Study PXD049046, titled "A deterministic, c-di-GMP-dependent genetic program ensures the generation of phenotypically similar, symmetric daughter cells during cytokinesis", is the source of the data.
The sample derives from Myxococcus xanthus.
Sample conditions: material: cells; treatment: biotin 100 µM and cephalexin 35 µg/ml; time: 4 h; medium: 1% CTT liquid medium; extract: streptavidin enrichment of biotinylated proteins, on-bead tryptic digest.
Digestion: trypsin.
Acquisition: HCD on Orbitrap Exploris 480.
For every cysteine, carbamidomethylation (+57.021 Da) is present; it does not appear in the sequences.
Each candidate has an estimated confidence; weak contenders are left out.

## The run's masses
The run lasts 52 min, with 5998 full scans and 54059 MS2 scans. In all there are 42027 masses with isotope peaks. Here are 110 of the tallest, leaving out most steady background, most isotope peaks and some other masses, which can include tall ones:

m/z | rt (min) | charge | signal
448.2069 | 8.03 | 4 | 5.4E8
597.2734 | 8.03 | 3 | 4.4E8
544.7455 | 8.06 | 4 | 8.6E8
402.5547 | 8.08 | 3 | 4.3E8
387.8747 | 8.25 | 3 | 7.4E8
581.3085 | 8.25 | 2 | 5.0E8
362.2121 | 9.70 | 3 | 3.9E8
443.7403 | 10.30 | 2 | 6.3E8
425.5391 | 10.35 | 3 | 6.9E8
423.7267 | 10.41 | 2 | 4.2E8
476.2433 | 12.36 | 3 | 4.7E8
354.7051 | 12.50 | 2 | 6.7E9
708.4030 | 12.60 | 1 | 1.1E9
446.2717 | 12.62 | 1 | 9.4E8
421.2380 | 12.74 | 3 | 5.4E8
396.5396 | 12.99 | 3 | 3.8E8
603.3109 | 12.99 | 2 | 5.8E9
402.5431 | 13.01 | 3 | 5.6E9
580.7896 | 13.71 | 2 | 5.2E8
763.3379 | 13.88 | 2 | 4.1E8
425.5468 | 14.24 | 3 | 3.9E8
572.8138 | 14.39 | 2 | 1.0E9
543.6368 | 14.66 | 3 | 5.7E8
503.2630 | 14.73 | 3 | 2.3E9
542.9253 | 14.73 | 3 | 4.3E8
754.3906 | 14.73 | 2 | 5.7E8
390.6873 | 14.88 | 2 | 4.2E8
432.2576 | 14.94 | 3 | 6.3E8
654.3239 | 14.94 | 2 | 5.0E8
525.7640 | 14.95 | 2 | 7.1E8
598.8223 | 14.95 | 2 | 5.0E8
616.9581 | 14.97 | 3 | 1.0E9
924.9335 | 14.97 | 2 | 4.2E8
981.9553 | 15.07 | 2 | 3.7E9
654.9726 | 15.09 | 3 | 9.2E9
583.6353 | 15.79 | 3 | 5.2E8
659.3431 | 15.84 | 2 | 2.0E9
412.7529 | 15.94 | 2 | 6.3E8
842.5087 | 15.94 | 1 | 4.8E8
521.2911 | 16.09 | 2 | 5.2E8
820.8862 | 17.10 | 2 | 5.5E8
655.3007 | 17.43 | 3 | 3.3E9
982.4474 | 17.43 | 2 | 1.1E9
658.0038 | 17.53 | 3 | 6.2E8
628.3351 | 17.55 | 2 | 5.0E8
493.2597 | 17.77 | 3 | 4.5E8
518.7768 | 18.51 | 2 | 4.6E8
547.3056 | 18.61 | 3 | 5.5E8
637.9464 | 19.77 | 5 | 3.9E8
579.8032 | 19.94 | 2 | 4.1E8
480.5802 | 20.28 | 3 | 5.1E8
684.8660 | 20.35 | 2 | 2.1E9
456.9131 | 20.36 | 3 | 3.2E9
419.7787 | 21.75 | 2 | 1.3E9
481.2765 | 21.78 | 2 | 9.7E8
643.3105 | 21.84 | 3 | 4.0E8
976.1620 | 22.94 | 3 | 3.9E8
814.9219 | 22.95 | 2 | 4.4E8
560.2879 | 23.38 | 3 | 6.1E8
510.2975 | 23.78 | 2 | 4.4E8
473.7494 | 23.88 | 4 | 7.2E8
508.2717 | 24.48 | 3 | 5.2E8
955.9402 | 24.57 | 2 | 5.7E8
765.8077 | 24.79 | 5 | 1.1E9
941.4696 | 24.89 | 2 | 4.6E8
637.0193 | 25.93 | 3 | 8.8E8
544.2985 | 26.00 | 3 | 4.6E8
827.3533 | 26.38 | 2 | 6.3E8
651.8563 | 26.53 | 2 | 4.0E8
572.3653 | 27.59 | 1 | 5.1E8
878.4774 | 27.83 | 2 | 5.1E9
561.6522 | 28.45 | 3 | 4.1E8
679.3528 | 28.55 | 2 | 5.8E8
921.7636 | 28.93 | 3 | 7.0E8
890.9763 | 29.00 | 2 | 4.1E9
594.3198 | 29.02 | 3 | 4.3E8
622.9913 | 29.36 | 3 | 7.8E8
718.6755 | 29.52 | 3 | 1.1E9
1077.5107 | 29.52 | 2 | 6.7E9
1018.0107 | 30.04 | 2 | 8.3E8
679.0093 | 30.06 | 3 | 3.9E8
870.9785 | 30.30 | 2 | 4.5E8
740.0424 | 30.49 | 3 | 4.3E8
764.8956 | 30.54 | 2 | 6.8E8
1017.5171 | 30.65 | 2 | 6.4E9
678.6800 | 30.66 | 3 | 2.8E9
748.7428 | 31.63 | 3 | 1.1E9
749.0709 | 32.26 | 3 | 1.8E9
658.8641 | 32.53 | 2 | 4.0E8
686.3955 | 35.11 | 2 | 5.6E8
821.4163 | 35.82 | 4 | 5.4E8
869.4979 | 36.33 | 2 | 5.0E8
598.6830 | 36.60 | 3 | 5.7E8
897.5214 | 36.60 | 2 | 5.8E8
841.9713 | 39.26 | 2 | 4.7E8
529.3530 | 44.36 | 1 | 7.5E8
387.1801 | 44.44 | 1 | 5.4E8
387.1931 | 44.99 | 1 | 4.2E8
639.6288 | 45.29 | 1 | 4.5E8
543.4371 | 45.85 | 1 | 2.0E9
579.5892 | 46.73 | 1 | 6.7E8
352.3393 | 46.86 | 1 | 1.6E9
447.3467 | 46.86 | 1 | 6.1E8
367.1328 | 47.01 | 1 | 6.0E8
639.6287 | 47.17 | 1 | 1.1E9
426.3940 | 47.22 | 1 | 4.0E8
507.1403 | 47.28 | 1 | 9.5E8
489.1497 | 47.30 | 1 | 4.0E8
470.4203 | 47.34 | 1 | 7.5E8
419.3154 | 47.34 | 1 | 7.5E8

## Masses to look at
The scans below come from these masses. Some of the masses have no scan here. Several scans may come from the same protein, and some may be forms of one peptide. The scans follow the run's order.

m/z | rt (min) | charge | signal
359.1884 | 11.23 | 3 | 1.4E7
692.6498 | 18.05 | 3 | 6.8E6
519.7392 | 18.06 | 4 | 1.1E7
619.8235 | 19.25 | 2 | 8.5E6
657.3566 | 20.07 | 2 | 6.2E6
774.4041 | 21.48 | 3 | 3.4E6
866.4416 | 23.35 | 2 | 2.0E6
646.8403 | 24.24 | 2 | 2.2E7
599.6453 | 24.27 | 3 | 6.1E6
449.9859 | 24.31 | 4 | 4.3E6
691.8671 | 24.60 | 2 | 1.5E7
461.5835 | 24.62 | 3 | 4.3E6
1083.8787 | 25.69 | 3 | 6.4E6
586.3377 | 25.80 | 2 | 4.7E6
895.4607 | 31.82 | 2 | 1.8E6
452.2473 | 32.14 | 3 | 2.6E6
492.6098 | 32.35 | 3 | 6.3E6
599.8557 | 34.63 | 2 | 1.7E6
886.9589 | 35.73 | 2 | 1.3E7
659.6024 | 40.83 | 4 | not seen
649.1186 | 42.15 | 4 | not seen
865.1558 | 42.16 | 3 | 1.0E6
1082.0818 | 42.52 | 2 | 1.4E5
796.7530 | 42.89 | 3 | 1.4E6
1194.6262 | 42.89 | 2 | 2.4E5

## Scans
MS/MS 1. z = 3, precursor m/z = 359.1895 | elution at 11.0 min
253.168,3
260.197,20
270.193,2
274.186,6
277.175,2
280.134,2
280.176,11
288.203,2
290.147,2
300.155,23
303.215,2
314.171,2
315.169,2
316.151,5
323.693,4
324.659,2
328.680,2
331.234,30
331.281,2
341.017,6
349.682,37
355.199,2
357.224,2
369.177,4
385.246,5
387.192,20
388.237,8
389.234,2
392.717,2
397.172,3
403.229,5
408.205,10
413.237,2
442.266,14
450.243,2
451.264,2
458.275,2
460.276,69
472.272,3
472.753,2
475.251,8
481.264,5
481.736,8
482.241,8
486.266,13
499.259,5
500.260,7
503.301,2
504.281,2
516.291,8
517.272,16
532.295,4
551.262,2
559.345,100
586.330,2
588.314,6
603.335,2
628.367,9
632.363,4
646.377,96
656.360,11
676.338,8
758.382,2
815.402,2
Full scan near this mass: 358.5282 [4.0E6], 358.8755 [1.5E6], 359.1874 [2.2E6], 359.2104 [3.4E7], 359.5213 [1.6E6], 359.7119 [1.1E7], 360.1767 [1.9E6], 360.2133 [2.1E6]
Leading candidate: IFGGDAKPDR
How sure: 0.90
Lower-ranked matches: none found
Fragment matches: 290.147 = y2+; 387.192 = y3+; 408.205 = y8++; 481.736 = y9++; 482.241 = y9++ iso1; 586.330 = y5+; 758.382 = y7+; 815.402 = y8+
Another precursor seems to contribute: ASVEALK [z=2] - 260.197 = y2+; 331.234 = y3+; 460.276 = y4+; 559.345 = y5+; 646.377 = y6+

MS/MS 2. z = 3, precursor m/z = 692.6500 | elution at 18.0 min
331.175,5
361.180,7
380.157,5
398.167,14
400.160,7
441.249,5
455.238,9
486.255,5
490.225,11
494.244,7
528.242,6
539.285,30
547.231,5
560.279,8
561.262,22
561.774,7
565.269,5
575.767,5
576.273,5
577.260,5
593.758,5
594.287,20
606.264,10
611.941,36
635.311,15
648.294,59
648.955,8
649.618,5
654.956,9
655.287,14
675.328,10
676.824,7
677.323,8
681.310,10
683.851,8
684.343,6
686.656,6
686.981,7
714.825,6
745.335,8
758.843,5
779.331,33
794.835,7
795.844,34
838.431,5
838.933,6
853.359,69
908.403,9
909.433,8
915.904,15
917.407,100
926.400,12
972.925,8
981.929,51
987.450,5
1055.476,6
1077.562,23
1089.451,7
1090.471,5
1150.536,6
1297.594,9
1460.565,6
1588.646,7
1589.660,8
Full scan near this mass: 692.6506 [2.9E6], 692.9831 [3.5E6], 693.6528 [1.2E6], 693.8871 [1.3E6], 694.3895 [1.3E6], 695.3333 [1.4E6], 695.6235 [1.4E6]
Leading candidate: IEKDTERDYFMSAEDAR
How sure: 0.99
Lower-ranked matches: none found
Fragment matches: 361.180 = y3+; 486.255 = b4+; 490.225 = y4+; 494.244 = b8++; 561.262 = y5+; 575.767 = b9++; 576.273 = b9++ iso1; 611.941 = y15+++; 648.294 = y6+; 654.956 = y16+++; 655.287 = y16+++ iso1; 686.656 = prec-H2O+++; 686.981 = prec-NH3+++; 714.825 = b11++; 779.331 = y7+; 795.844 = y13++; 853.359 = y14++; 908.403 = y8-H2O+; 915.904 = b15++; 917.407 = y15++; 926.400 = y8+; 972.925 = y16-H2O++; 981.929 = y16++; 1089.451 = y9+; 1150.536 = b9+; 1297.594 = b10+

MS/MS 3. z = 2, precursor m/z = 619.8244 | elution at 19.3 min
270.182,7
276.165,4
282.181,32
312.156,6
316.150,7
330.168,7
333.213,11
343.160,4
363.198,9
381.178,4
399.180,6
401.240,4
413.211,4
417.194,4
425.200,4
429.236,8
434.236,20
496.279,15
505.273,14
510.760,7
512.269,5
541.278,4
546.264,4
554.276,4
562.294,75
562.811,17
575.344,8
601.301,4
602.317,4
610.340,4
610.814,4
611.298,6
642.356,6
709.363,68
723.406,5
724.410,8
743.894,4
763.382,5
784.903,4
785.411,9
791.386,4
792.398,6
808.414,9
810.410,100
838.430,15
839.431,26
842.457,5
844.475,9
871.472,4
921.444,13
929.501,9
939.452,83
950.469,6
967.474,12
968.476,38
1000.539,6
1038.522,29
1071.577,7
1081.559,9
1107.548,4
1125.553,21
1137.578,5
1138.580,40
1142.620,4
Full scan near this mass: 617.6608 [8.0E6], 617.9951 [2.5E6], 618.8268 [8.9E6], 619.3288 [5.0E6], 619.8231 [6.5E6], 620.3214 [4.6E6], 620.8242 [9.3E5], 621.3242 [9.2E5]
Leading candidate: LSVETFGAASTR
How sure: 0.99
Lower-ranked matches: none found
Fragment matches: 276.165 = y2+; 282.181 = b3-H2O+; 312.156 = VET-H2O internal; 316.150 = SVE internal; 330.168 = VET internal; 363.198 = y3+; 401.240 = a4+; 429.236 = b4+; 434.236 = y4+; 505.273 = y5+; 510.760 = y10-H2O++; 512.269 = b5-H2O+; 554.276 = y11-H2O++; 562.294 = y6+; 610.814 = prec-H2O++; 709.363 = y7+; 792.398 = y8-H2O+; 810.410 = y8+; 921.444 = y9-H2O+; 939.452 = y9+; 1038.522 = y10+; 1107.548 = y11-H2O+; 1125.553 = y11+

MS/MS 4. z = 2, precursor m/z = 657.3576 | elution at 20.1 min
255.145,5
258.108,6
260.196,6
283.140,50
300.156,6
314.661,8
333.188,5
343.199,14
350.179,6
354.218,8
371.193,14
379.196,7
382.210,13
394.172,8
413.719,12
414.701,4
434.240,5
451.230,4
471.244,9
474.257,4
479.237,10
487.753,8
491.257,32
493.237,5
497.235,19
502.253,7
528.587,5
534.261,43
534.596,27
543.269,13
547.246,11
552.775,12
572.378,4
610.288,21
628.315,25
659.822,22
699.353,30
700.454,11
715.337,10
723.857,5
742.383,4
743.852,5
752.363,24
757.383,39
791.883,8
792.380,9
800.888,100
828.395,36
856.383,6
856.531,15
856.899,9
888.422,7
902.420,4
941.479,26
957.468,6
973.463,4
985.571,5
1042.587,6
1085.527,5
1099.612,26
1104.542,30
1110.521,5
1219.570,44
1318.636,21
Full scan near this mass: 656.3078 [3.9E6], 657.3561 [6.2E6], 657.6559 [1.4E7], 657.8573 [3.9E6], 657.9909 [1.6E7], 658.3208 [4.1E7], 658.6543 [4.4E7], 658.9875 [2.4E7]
Leading candidate: DVGGEGVQQALLK
How sure: 0.90
Lower-ranked matches: none found
Fragment matches: 260.196 = y2+; 572.378 = y5+; 856.531 = y8+; 985.571 = y9+; 1042.587 = y10+; 1099.612 = y11+
Another precursor seems to contribute: AGIEPGQVDYLEAHGTGTR [z=3] - 333.188 = y3+; 371.193 = b4+; 434.240 = y4+; 491.257 = y5+; 628.315 = y6+; 699.353 = y7+; 828.395 = y8+; 941.479 = y9+; 1104.542 = y10+; 1219.570 = y11+; 1318.636 = y12+

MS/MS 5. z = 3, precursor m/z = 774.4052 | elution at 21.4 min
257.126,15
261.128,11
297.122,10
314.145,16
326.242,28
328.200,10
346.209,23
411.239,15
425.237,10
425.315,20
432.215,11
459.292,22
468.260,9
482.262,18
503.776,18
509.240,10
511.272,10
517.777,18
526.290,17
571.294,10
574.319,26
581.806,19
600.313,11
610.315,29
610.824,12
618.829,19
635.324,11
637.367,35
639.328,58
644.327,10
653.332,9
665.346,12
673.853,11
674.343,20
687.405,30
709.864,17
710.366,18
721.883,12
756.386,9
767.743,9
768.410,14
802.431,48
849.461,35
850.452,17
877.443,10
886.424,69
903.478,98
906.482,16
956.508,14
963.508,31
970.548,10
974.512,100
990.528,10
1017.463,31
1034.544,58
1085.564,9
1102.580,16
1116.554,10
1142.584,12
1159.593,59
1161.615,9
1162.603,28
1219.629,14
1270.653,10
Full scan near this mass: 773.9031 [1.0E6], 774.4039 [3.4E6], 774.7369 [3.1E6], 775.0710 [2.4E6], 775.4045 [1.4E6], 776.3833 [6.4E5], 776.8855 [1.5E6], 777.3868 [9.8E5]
Leading candidate: IM(ox)IHQPLGGAQGQATDIDIQAK
How sure: 0.99
Lower-ranked matches: none found
Fragment matches: 257.126 = GAQ internal; 261.128 = b2+; 314.145 = QGQ internal; 328.200 = y3-H2O+; 346.209 = y3+; 425.237 = b7++; 459.292 = y4+; 482.262 = b9++; 511.272 = b4+; 517.777 = b10++; 571.294 = y11-H2O++; 574.319 = y5+; 581.806 = b11++; 610.315 = b12++; 635.324 = y12-H2O++; 639.328 = b5+; 644.327 = y12++; 665.346 = b13-H2O++; 674.343 = b13++; 687.405 = y6+; 709.864 = b14++; 710.366 = b14++ iso1; 802.431 = y7+; 849.461 = b7+; 903.478 = y8+; 906.482 = b8+; 956.508 = y9-H2O+; 963.508 = b9+; 970.548 = b10-CH4SO+; 974.512 = y9+; 1034.544 = b10+; 1102.580 = y10+; 1159.593 = y11+; 1162.603 = b11+; 1219.629 = b12+

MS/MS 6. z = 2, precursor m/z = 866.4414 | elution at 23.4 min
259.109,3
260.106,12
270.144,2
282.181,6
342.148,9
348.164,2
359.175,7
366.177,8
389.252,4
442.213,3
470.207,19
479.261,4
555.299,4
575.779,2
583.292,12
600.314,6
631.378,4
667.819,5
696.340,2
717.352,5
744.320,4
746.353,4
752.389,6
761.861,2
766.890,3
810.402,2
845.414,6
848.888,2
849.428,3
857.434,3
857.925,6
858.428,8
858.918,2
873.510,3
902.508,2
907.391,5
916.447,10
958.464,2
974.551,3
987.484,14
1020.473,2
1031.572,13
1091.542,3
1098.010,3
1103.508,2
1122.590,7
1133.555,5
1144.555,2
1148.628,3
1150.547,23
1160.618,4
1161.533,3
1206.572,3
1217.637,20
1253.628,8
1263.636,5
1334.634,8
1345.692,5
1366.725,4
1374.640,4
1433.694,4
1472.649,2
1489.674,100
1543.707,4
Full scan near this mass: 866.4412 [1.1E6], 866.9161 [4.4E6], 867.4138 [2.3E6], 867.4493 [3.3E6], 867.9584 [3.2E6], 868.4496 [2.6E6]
Leading candidate: EVHLMGYSQGGLITAR
How sure: 0.90
Lower-ranked matches: none found
Fragment matches: 348.164 = b3-H2O+; 366.177 = b3+; 479.261 = b4+; 752.389 = y14++; 857.434 = prec-H2O++; 857.925 = prec-NH3++; 858.428 = prec-NH3++ iso1; 902.508 = y9+; 1122.590 = y11+; 1253.628 = y12+; 1366.725 = y13+

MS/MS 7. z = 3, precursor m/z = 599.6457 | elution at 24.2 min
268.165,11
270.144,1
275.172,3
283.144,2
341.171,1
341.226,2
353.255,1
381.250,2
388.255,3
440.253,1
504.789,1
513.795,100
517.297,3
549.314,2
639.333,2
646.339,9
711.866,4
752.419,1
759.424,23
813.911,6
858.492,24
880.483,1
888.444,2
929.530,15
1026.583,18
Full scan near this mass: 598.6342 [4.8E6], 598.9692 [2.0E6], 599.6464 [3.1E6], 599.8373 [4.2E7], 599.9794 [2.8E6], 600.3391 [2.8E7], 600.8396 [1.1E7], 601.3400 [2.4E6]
Leading candidate: GLGFGAK(bio)ITHREER
How sure: 0.30
Lower-ranked matches: none found
Fragment matches: 639.333 = y8-NH3++; 711.866 = y10++; 813.911 = y12++

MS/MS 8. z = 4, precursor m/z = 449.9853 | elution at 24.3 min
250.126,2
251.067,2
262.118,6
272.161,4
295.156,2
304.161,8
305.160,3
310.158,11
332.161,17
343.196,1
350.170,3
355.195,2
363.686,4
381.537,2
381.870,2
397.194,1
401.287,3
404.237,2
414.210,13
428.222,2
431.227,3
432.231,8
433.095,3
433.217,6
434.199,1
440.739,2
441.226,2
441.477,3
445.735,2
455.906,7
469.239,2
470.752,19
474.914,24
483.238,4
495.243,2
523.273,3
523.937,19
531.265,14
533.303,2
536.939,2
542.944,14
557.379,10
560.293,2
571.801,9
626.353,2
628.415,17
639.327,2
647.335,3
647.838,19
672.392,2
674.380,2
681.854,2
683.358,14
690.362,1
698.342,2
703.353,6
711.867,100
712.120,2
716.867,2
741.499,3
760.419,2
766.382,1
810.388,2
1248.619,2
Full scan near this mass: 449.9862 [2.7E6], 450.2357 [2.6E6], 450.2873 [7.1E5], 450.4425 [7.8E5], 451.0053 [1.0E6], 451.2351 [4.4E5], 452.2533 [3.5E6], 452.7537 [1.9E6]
Leading candidate: GLGFGAK(bio)ITHREER
How sure: 0.90
Lower-ranked matches: none found
Fragment matches: 262.118 = GFG internal; 295.156 = y4++; 304.161 = y2+; 363.686 = y5++; 414.210 = y6++; 455.906 = y9+++; 470.752 = y7++; 474.914 = y10+++; 483.238 = GAK(bio) internal; 523.937 = y11+++; 542.944 = y12+++; 639.327 = y8-NH3++; 647.838 = y8++; 683.358 = y9++; 703.353 = y10-NH3++; 711.867 = y10++; 810.388 = y6-NH3+

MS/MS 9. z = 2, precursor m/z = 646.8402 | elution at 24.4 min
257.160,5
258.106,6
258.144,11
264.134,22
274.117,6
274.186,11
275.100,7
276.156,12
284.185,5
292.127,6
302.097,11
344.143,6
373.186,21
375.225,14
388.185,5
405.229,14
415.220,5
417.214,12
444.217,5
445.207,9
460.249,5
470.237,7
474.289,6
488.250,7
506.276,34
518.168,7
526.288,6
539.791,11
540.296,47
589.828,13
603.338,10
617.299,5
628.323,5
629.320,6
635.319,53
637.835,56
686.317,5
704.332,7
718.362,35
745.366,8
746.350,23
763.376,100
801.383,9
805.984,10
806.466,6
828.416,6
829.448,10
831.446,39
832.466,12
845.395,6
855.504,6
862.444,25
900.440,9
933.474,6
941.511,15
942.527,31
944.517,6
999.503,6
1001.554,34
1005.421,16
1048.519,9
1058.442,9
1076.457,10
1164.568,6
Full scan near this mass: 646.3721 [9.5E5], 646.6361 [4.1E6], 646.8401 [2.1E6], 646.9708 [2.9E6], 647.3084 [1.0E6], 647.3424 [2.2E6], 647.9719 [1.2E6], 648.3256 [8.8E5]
Leading candidate: QYGLIDEVVEK
How sure: 0.99
Lower-ranked matches: none found
Fragment matches: 258.144 = y2-H2O+; 264.134 = a2+; 274.117 = b2-H2O+; 275.100 = b2-NH3+; 276.156 = y2+; 292.127 = b2+; 344.143 = DEV internal; 375.225 = y3+; 444.217 = b4-H2O+; 445.207 = b4-NH3+; 474.289 = y4+; 603.338 = y5+; 637.835 = prec-H2O++; 718.362 = y6+; 801.383 = b7-H2O+; 831.446 = y7+; 900.440 = b8-H2O+; 944.517 = y8+; 999.503 = b9-H2O+; 1001.554 = y9+
Another precursor seems to contribute: MLGSVSEADDAVQETMVR [z=3] - 274.186 = y2+; 405.229 = y3+; 488.250 = b5+; 506.276 = y4+; 635.319 = y5+; 704.332 = b7+; 763.376 = y6+; 862.444 = y7+; 1005.421 = b10+; 1076.457 = b11+

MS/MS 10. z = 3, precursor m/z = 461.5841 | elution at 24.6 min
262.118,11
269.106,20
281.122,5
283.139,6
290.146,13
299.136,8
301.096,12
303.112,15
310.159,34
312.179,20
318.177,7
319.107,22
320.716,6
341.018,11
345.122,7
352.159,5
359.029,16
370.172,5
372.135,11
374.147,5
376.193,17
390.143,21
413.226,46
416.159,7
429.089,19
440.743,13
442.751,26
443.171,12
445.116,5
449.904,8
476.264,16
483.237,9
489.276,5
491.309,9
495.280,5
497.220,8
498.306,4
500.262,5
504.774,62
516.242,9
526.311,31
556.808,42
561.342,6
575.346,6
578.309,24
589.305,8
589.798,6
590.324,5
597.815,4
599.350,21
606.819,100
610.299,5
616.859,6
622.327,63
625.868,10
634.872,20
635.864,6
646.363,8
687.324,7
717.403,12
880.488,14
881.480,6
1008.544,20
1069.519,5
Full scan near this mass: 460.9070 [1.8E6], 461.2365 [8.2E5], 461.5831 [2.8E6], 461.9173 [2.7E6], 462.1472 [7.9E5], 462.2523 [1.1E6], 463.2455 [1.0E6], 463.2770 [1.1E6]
Compared with scan 8, this peptide measures about 414.18 Da lighter. Shifted by that mass, divided by the ion's charge: scan 8's y8++ to 440.743 (y5++ here), y9++ to 476.264 (y6++ here), y10++ to 504.774 (y7++ here).
Leading candidate: GLGFGAK(bio)ITHR
How sure: 0.90
Lower-ranked matches: none found
Fragment matches: 262.118 = GFG internal; 312.179 = y2+; 413.226 = y3+; 440.743 = y5++; 476.264 = y6++; 483.237 = GAK(bio) internal; 504.774 = y7++; 526.311 = y4+; 578.309 = y8++; 597.815 = y9-H2O++; 606.819 = y9++; 880.488 = y5+; 1008.544 = y7+

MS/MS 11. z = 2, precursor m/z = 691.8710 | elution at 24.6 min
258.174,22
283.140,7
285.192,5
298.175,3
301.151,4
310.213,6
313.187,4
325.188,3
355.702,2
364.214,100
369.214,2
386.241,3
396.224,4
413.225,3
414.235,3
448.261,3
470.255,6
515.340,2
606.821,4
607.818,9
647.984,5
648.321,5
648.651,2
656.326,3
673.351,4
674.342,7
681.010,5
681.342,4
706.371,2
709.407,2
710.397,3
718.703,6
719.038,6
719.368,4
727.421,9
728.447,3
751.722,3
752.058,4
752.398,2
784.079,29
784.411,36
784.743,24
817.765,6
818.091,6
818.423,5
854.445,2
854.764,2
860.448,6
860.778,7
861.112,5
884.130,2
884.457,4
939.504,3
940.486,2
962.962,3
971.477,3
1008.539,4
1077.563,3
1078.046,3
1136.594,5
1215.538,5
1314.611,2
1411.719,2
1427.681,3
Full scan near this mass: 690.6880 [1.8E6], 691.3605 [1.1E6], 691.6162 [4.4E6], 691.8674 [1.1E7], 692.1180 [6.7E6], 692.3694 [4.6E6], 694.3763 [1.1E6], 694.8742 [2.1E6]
Leading candidate: unidentified

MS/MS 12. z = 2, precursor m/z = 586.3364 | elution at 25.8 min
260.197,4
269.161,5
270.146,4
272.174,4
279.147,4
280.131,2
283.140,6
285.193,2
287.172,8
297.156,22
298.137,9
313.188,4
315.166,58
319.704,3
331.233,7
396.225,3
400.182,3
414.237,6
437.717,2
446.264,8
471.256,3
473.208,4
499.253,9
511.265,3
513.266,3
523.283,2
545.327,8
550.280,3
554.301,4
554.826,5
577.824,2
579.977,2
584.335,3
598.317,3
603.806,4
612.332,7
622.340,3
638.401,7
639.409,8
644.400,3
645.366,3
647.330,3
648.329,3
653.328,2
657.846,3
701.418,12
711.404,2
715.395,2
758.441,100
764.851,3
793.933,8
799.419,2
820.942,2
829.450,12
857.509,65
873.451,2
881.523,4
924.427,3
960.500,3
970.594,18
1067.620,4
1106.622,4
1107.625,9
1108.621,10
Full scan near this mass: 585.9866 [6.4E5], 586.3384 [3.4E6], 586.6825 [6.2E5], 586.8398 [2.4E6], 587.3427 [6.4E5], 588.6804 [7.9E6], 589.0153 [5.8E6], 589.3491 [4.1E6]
Leading candidate: NSLVGGVVDAIK
How sure: 0.99
Lower-ranked matches: none found
Fragment matches: 260.197 = y2+; 287.172 = a3+; 297.156 = b3-H2O+; 298.137 = b3-NH3+; 313.188 = VGGV internal; 315.166 = b3+; 331.233 = y3+; 396.225 = b4-H2O+; 414.237 = b4+; 446.264 = y4+; 471.256 = b5+; 545.327 = y5+; 577.824 = prec-NH3++; 644.400 = y6+; 701.418 = y7+; 758.441 = y8+; 857.509 = y9+; 970.594 = y10+

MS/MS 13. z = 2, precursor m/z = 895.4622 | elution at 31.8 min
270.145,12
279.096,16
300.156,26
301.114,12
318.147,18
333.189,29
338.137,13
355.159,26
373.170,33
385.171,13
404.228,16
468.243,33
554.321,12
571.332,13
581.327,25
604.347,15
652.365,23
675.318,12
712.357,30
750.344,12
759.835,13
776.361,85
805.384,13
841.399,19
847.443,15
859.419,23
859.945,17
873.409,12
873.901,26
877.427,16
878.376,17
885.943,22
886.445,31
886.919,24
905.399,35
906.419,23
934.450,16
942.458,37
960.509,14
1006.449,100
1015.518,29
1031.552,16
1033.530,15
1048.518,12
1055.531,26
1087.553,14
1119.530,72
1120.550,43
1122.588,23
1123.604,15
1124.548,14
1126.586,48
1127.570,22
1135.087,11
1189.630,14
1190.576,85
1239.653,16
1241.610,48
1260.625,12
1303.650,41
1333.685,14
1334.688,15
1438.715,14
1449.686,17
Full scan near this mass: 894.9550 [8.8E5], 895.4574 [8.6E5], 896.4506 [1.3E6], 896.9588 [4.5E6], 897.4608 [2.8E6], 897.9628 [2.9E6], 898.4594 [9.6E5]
Leading candidate: SVGELLALTEPEDLM(ox)R via the M+1 peak
How sure: 0.95
Lower-ranked matches: none found
Fragment matches: 300.156 = GEL internal; 355.159 = b4-H2O+; 373.170 = b4+; 468.243 = b5-H2O+; 581.327 = b6-H2O+; 652.365 = b7-H2O+; 712.357 = y6-CH4SO+; 776.361 = y6+; 841.399 = y7-CH4SO+; 885.943 = prec-H2O++; 886.445 = prec-NH3++; 905.399 = y7+; 1006.449 = y8+; 1055.531 = y9-CH4SO+; 1119.530 = y9+; 1190.576 = y10+; 1239.653 = b12+; 1303.650 = y11+

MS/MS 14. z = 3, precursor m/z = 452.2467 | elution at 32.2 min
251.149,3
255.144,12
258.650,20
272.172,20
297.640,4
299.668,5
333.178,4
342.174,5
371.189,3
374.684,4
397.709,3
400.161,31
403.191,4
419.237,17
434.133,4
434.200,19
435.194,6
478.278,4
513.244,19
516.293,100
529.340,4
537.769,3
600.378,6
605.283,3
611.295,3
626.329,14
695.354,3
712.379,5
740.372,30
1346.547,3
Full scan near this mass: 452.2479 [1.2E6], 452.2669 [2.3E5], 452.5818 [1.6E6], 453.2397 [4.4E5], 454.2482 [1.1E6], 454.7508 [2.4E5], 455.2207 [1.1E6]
Leading candidate: DFHILNVPFPR
How sure: 0.99
Lower-ranked matches: none found
Fragment matches: 251.149 = HI internal; 255.144 = y2-NH3+; 258.650 = y4++; 272.172 = y2+; 299.668 = y5-NH3++; 400.161 = b3+; 419.237 = y3+; 478.278 = HILN internal; 513.244 = b4+; 516.293 = y4+; 626.329 = b5+; 712.379 = y6-NH3+; 740.372 = b6+

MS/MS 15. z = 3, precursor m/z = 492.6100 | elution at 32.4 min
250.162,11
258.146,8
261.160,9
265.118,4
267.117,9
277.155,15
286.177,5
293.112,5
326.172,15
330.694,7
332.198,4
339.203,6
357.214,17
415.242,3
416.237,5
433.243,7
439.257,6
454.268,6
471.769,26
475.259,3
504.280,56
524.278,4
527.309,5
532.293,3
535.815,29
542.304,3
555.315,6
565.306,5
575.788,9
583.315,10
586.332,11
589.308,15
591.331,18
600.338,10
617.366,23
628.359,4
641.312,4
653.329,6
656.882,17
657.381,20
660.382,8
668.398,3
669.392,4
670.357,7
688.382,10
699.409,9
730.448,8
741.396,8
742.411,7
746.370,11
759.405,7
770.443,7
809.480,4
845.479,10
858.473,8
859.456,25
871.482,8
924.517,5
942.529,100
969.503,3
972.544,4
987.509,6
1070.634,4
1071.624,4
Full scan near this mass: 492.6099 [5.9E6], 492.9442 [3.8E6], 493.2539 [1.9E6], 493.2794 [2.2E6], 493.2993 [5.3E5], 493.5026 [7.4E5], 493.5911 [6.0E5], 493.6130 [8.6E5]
Leading candidate: YLEKPDLLVLAMA
How sure: 0.75
Lower-ranked matches: none found
Fragment matches: 258.146 = EK internal; 277.155 = b2+; 326.172 = PDL internal; 439.257 = PDLL internal; 454.268 = KPDL internal; 504.280 = y5+; 527.309 = b9-H2O++; 535.815 = y10++; 591.331 = y11-H2O++; 600.338 = y11++; 617.366 = y6+; 628.359 = b11++; 656.882 = y12++; 657.381 = y12++ iso1; 730.448 = y7+; 746.370 = b6+; 845.479 = y8+; 859.456 = b7+; 924.517 = y9-H2O+; 942.529 = y9+; 972.544 = b8+; 1070.634 = y10+; 1071.624 = b9+

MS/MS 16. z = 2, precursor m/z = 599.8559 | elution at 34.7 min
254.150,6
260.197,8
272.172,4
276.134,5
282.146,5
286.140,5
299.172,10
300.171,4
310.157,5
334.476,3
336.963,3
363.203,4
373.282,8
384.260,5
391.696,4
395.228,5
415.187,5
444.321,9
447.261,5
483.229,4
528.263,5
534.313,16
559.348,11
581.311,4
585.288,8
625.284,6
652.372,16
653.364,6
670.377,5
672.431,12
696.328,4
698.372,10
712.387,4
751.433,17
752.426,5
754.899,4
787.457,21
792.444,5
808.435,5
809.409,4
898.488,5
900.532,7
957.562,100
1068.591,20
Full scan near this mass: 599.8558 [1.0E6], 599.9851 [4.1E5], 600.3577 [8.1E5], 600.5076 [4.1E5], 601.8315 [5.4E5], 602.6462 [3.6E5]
Leading candidate: LQGLDIDALLK
How sure: 0.99
Lower-ranked matches: none found
Fragment matches: 260.197 = y2+; 282.146 = b3-NH3+; 286.140 = GLD internal; 299.172 = b3+; 373.282 = y3+; 395.228 = b4-NH3+; 444.321 = y4+; 534.313 = y10-H2O++; 559.348 = y5+; 672.431 = y6+; 787.457 = y7+; 809.409 = b8-NH3+; 957.562 = y9+; 1068.591 = y10-NH3+

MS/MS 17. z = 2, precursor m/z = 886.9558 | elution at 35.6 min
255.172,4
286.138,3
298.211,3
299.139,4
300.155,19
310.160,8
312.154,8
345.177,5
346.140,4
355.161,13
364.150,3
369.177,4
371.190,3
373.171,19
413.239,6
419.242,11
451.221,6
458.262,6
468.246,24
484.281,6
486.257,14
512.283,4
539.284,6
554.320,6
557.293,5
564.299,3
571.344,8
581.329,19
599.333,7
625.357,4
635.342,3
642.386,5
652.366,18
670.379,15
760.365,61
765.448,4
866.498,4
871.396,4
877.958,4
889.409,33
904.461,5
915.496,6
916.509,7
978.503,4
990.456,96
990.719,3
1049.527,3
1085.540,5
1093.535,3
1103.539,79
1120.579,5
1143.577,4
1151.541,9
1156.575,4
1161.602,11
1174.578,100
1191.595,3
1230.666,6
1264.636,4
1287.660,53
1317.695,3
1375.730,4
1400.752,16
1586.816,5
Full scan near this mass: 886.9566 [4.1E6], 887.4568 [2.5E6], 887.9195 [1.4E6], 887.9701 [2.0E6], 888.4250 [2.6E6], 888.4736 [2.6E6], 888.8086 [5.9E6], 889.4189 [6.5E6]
Leading candidate: SVGELLALTEPEDLMR
How sure: 0.99
Lower-ranked matches: none found
Fragment matches: 286.138 = VGE internal; 298.211 = LLA internal; 300.155 = GEL internal; 345.177 = a4+; 355.161 = b4-H2O+; 373.171 = b4+; 413.239 = GELL internal; 419.242 = y3+; 458.262 = a5+; 468.246 = b5-H2O+; 486.257 = b5+; 571.344 = a6+; 581.329 = b6-H2O+; 599.333 = b6+; 642.386 = a7+; 652.366 = b7-H2O+; 670.379 = b7+; 760.365 = y6+; 765.448 = b8-H2O+; 866.498 = b9-H2O+; 871.396 = y7-H2O+; 877.958 = prec-H2O++; 889.409 = y7+; 990.456 = y8+; 1085.540 = y9-H2O+; 1103.539 = y9+; 1156.575 = y10-H2O+; 1174.578 = y10+; 1287.660 = y11+; 1400.752 = y12+; 1586.816 = y14+

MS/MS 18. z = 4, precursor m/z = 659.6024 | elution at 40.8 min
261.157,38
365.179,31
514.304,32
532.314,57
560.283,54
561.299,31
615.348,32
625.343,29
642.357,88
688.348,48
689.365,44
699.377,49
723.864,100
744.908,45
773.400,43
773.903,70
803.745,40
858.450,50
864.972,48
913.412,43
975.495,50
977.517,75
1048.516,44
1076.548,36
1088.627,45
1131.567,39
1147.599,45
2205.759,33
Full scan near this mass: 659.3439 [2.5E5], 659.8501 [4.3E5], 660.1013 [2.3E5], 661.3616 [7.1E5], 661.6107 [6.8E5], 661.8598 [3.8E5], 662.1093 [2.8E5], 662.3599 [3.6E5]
Leading candidate: VVGIHNATQGLVADLAQCVADKLDK
How sure: 0.90
Lower-ranked matches: none found
Fragment matches: 688.348 = y12++; 723.864 = y13++; 744.908 = b15++; 773.400 = y14++; 773.903 = y14++ iso1; 858.450 = y16++; 977.517 = b10+; 1076.548 = y9+

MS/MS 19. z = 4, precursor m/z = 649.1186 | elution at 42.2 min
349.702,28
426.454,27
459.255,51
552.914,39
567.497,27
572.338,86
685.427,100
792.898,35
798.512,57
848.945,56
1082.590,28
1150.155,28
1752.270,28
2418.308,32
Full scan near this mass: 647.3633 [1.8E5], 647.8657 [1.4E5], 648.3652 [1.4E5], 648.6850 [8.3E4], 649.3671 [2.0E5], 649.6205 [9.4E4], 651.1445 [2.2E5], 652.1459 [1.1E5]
Leading candidate: LPMIATLNDLKEEDLVIILSQPK
How sure: 0.90
Lower-ranked matches: none found
Fragment matches: 459.255 = y4+; 572.338 = y5+; 685.427 = y6+; 798.512 = y7+; 848.945 = b15++; 1082.590 = b10+

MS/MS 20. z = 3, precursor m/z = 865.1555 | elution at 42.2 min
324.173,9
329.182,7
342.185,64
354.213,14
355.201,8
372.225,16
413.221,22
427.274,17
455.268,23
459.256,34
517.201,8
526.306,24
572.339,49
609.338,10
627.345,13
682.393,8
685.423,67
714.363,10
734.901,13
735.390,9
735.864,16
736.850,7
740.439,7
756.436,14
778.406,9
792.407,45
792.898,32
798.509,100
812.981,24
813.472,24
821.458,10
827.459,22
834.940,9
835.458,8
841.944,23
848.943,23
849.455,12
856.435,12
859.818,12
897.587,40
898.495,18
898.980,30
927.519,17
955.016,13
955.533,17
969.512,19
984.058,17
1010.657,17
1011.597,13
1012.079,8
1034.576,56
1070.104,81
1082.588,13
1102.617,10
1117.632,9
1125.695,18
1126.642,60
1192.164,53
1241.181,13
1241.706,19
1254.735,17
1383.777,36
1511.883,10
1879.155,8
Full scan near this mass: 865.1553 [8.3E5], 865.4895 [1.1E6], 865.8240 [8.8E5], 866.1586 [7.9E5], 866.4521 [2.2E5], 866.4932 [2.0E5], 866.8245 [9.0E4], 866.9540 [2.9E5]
Same neutral mass as scan 19, in a different charge state and at about the same time. The peaks in common include that scan's b10+, b15++, y4+, y5+, y6+ and y7+.
Leading candidate: LPMIATLNDLKEEDLVIILSQPK
How sure: 0.99
Lower-ranked matches: none found
Fragment matches: 324.173 = b3-H2O+; 329.182 = TLN internal; 342.185 = b3+; 354.213 = y3-H2O+; 355.201 = y3-NH3+; 372.225 = y3+; 413.221 = PMIA internal; 427.274 = a4+; 455.268 = b4+; 459.256 = y4+; 526.306 = b5+; 572.339 = y5+; 609.338 = b6-H2O+; 627.345 = b6+; 685.423 = y6+; 734.901 = b13++; 740.439 = b7+; 756.436 = y13++; 792.407 = b14++; 798.509 = y7+; 812.981 = y14++; 827.459 = y22+++; 848.943 = b15++; 897.587 = y8+; 898.495 = b16++; 927.519 = y16++; 955.016 = b17++; 969.512 = b9+; 984.058 = y17++; 1010.657 = y9+; 1034.576 = y18++; 1070.104 = y19++; 1082.588 = b10+; 1102.617 = b20-H2O++; 1117.632 = y20-H2O++; 1125.695 = y10+; 1126.642 = y20++; 1192.164 = y21++; 1254.735 = y11+; 1383.777 = y12+; 1511.883 = y13+

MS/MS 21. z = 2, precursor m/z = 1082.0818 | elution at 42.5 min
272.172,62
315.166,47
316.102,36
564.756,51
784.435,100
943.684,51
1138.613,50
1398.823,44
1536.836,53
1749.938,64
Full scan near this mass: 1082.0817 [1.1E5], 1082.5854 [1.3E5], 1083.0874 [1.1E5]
Leading candidate: NSLVGGVVDAIK(bio)GGIADVPR
How sure: 0.40
Lower-ranked matches: none found
Fragment matches: 272.172 = y2+; 315.166 = b3+; 784.435 = y8+; 1138.613 = y9+; 1536.836 = y13+; 1749.938 = y16+

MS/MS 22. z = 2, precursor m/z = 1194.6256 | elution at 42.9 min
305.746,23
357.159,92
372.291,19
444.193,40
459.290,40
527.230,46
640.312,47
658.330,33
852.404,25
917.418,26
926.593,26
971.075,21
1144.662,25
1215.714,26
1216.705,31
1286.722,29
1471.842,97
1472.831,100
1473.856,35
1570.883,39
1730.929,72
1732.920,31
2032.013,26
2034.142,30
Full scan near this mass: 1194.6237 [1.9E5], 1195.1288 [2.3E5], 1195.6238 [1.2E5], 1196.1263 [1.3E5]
Leading candidate: CPVSTICVGQAASMGALLLLAGAK
How sure: 0.90
Lower-ranked matches: none found
Fragment matches: 357.159 = b3+; 444.193 = b4+; 459.290 = y5+; 527.230 = b5-H2O+; 640.312 = b6-H2O+; 658.330 = b6+; 917.418 = b8+; 926.593 = y10+; 1144.662 = y12+; 1215.714 = y13+; 1471.842 = y16+; 1570.883 = y17+; 1730.929 = y18+

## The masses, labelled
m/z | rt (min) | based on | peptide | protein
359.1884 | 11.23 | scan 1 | IFGGDAKPDR | DUF676 domain-containing protein (Q1CZ35)
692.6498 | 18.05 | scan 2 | IEKDTERDYFMSAEDAR | clpP2
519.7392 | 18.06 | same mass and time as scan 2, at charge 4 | IEKDTERDYFMSAEDAR | clpP2
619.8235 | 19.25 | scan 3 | LSVETFGAASTR | DUF676 domain-containing protein (Q1CZ35)
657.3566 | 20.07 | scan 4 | DVGGEGVQQALLK | clpX
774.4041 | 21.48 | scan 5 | IM(ox)IHQPLGGAQGQATDIDIQAK | clpP2
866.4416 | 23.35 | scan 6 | EVHLMGYSQGGLITAR | DUF676 domain-containing protein (Q1CZ35)
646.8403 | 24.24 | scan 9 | QYGLIDEVVEK | clpP2
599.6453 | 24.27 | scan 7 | GLGFGAK(bio)ITHREER (only a guess) | clpX, if the peptide is right
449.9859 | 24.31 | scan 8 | GLGFGAK(bio)ITHREER | clpX
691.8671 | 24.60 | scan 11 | not assigned | -
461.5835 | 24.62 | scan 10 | GLGFGAK(bio)ITHR | clpX
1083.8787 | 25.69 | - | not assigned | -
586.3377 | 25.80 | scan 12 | NSLVGGVVDAIK | DUF676 domain-containing protein (Q1CZ35)
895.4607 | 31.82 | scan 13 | SVGELLALTEPEDLM(ox)R via the M+1 peak | clpX
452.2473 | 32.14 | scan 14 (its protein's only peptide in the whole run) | DFHILNVPFPR | Caib/baif family protein (A0AAE6G7U2) (rests on one peptide)
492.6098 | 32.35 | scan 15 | YLEKPDLLVLAMA (uncertain) | -
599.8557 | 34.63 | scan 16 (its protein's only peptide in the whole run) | LQGLDIDALLK | pgi (rests on one peptide)
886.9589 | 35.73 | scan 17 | SVGELLALTEPEDLMR | clpX
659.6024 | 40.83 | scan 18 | VVGIHNATQGLVADLAQCVADKLDK | DUF676 domain-containing protein (Q1CZ35)
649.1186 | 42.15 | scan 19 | LPMIATLNDLKEEDLVIILSQPK | clpX
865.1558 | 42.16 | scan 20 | LPMIATLNDLKEEDLVIILSQPK | clpX
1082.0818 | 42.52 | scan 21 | NSLVGGVVDAIK(bio)GGIADVPR (only a guess) | DUF676 domain-containing protein (Q1CZ35), if the peptide is right
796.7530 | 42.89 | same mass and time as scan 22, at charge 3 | CPVSTICVGQAASMGALLLLAGAK | clpP2
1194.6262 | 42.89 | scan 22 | CPVSTICVGQAASMGALLLLAGAK | clpP2

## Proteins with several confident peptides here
- Scans 1, 3, 6, 12 and 18: 5 peptides of DUF676 domain-containing protein (MXAN_6207, Q1CZ35). These scans cover residues 41-52, 80-89, 155-179, 201-216 and 243-254 of its 331 residues. Scan 21 may belong here too.
- Scans 2, 5, 9 and 22: 4 peptides of ATP-dependent Clp protease proteolytic subunit 2 (clpP2, O30612). These scans cover residues 85-108, 119-140 and 164-191 of its 203 residues.
- Scans 4, 8, 10, 13, 17, 19 and 20: 5 peptides of ATP-dependent Clp protease ATP-binding subunit ClpX (clpX, A0AAE6G8E1). These scans cover residues 208-220, 273-302 and 313-335 of its 425 residues. Scan 7 may belong here too.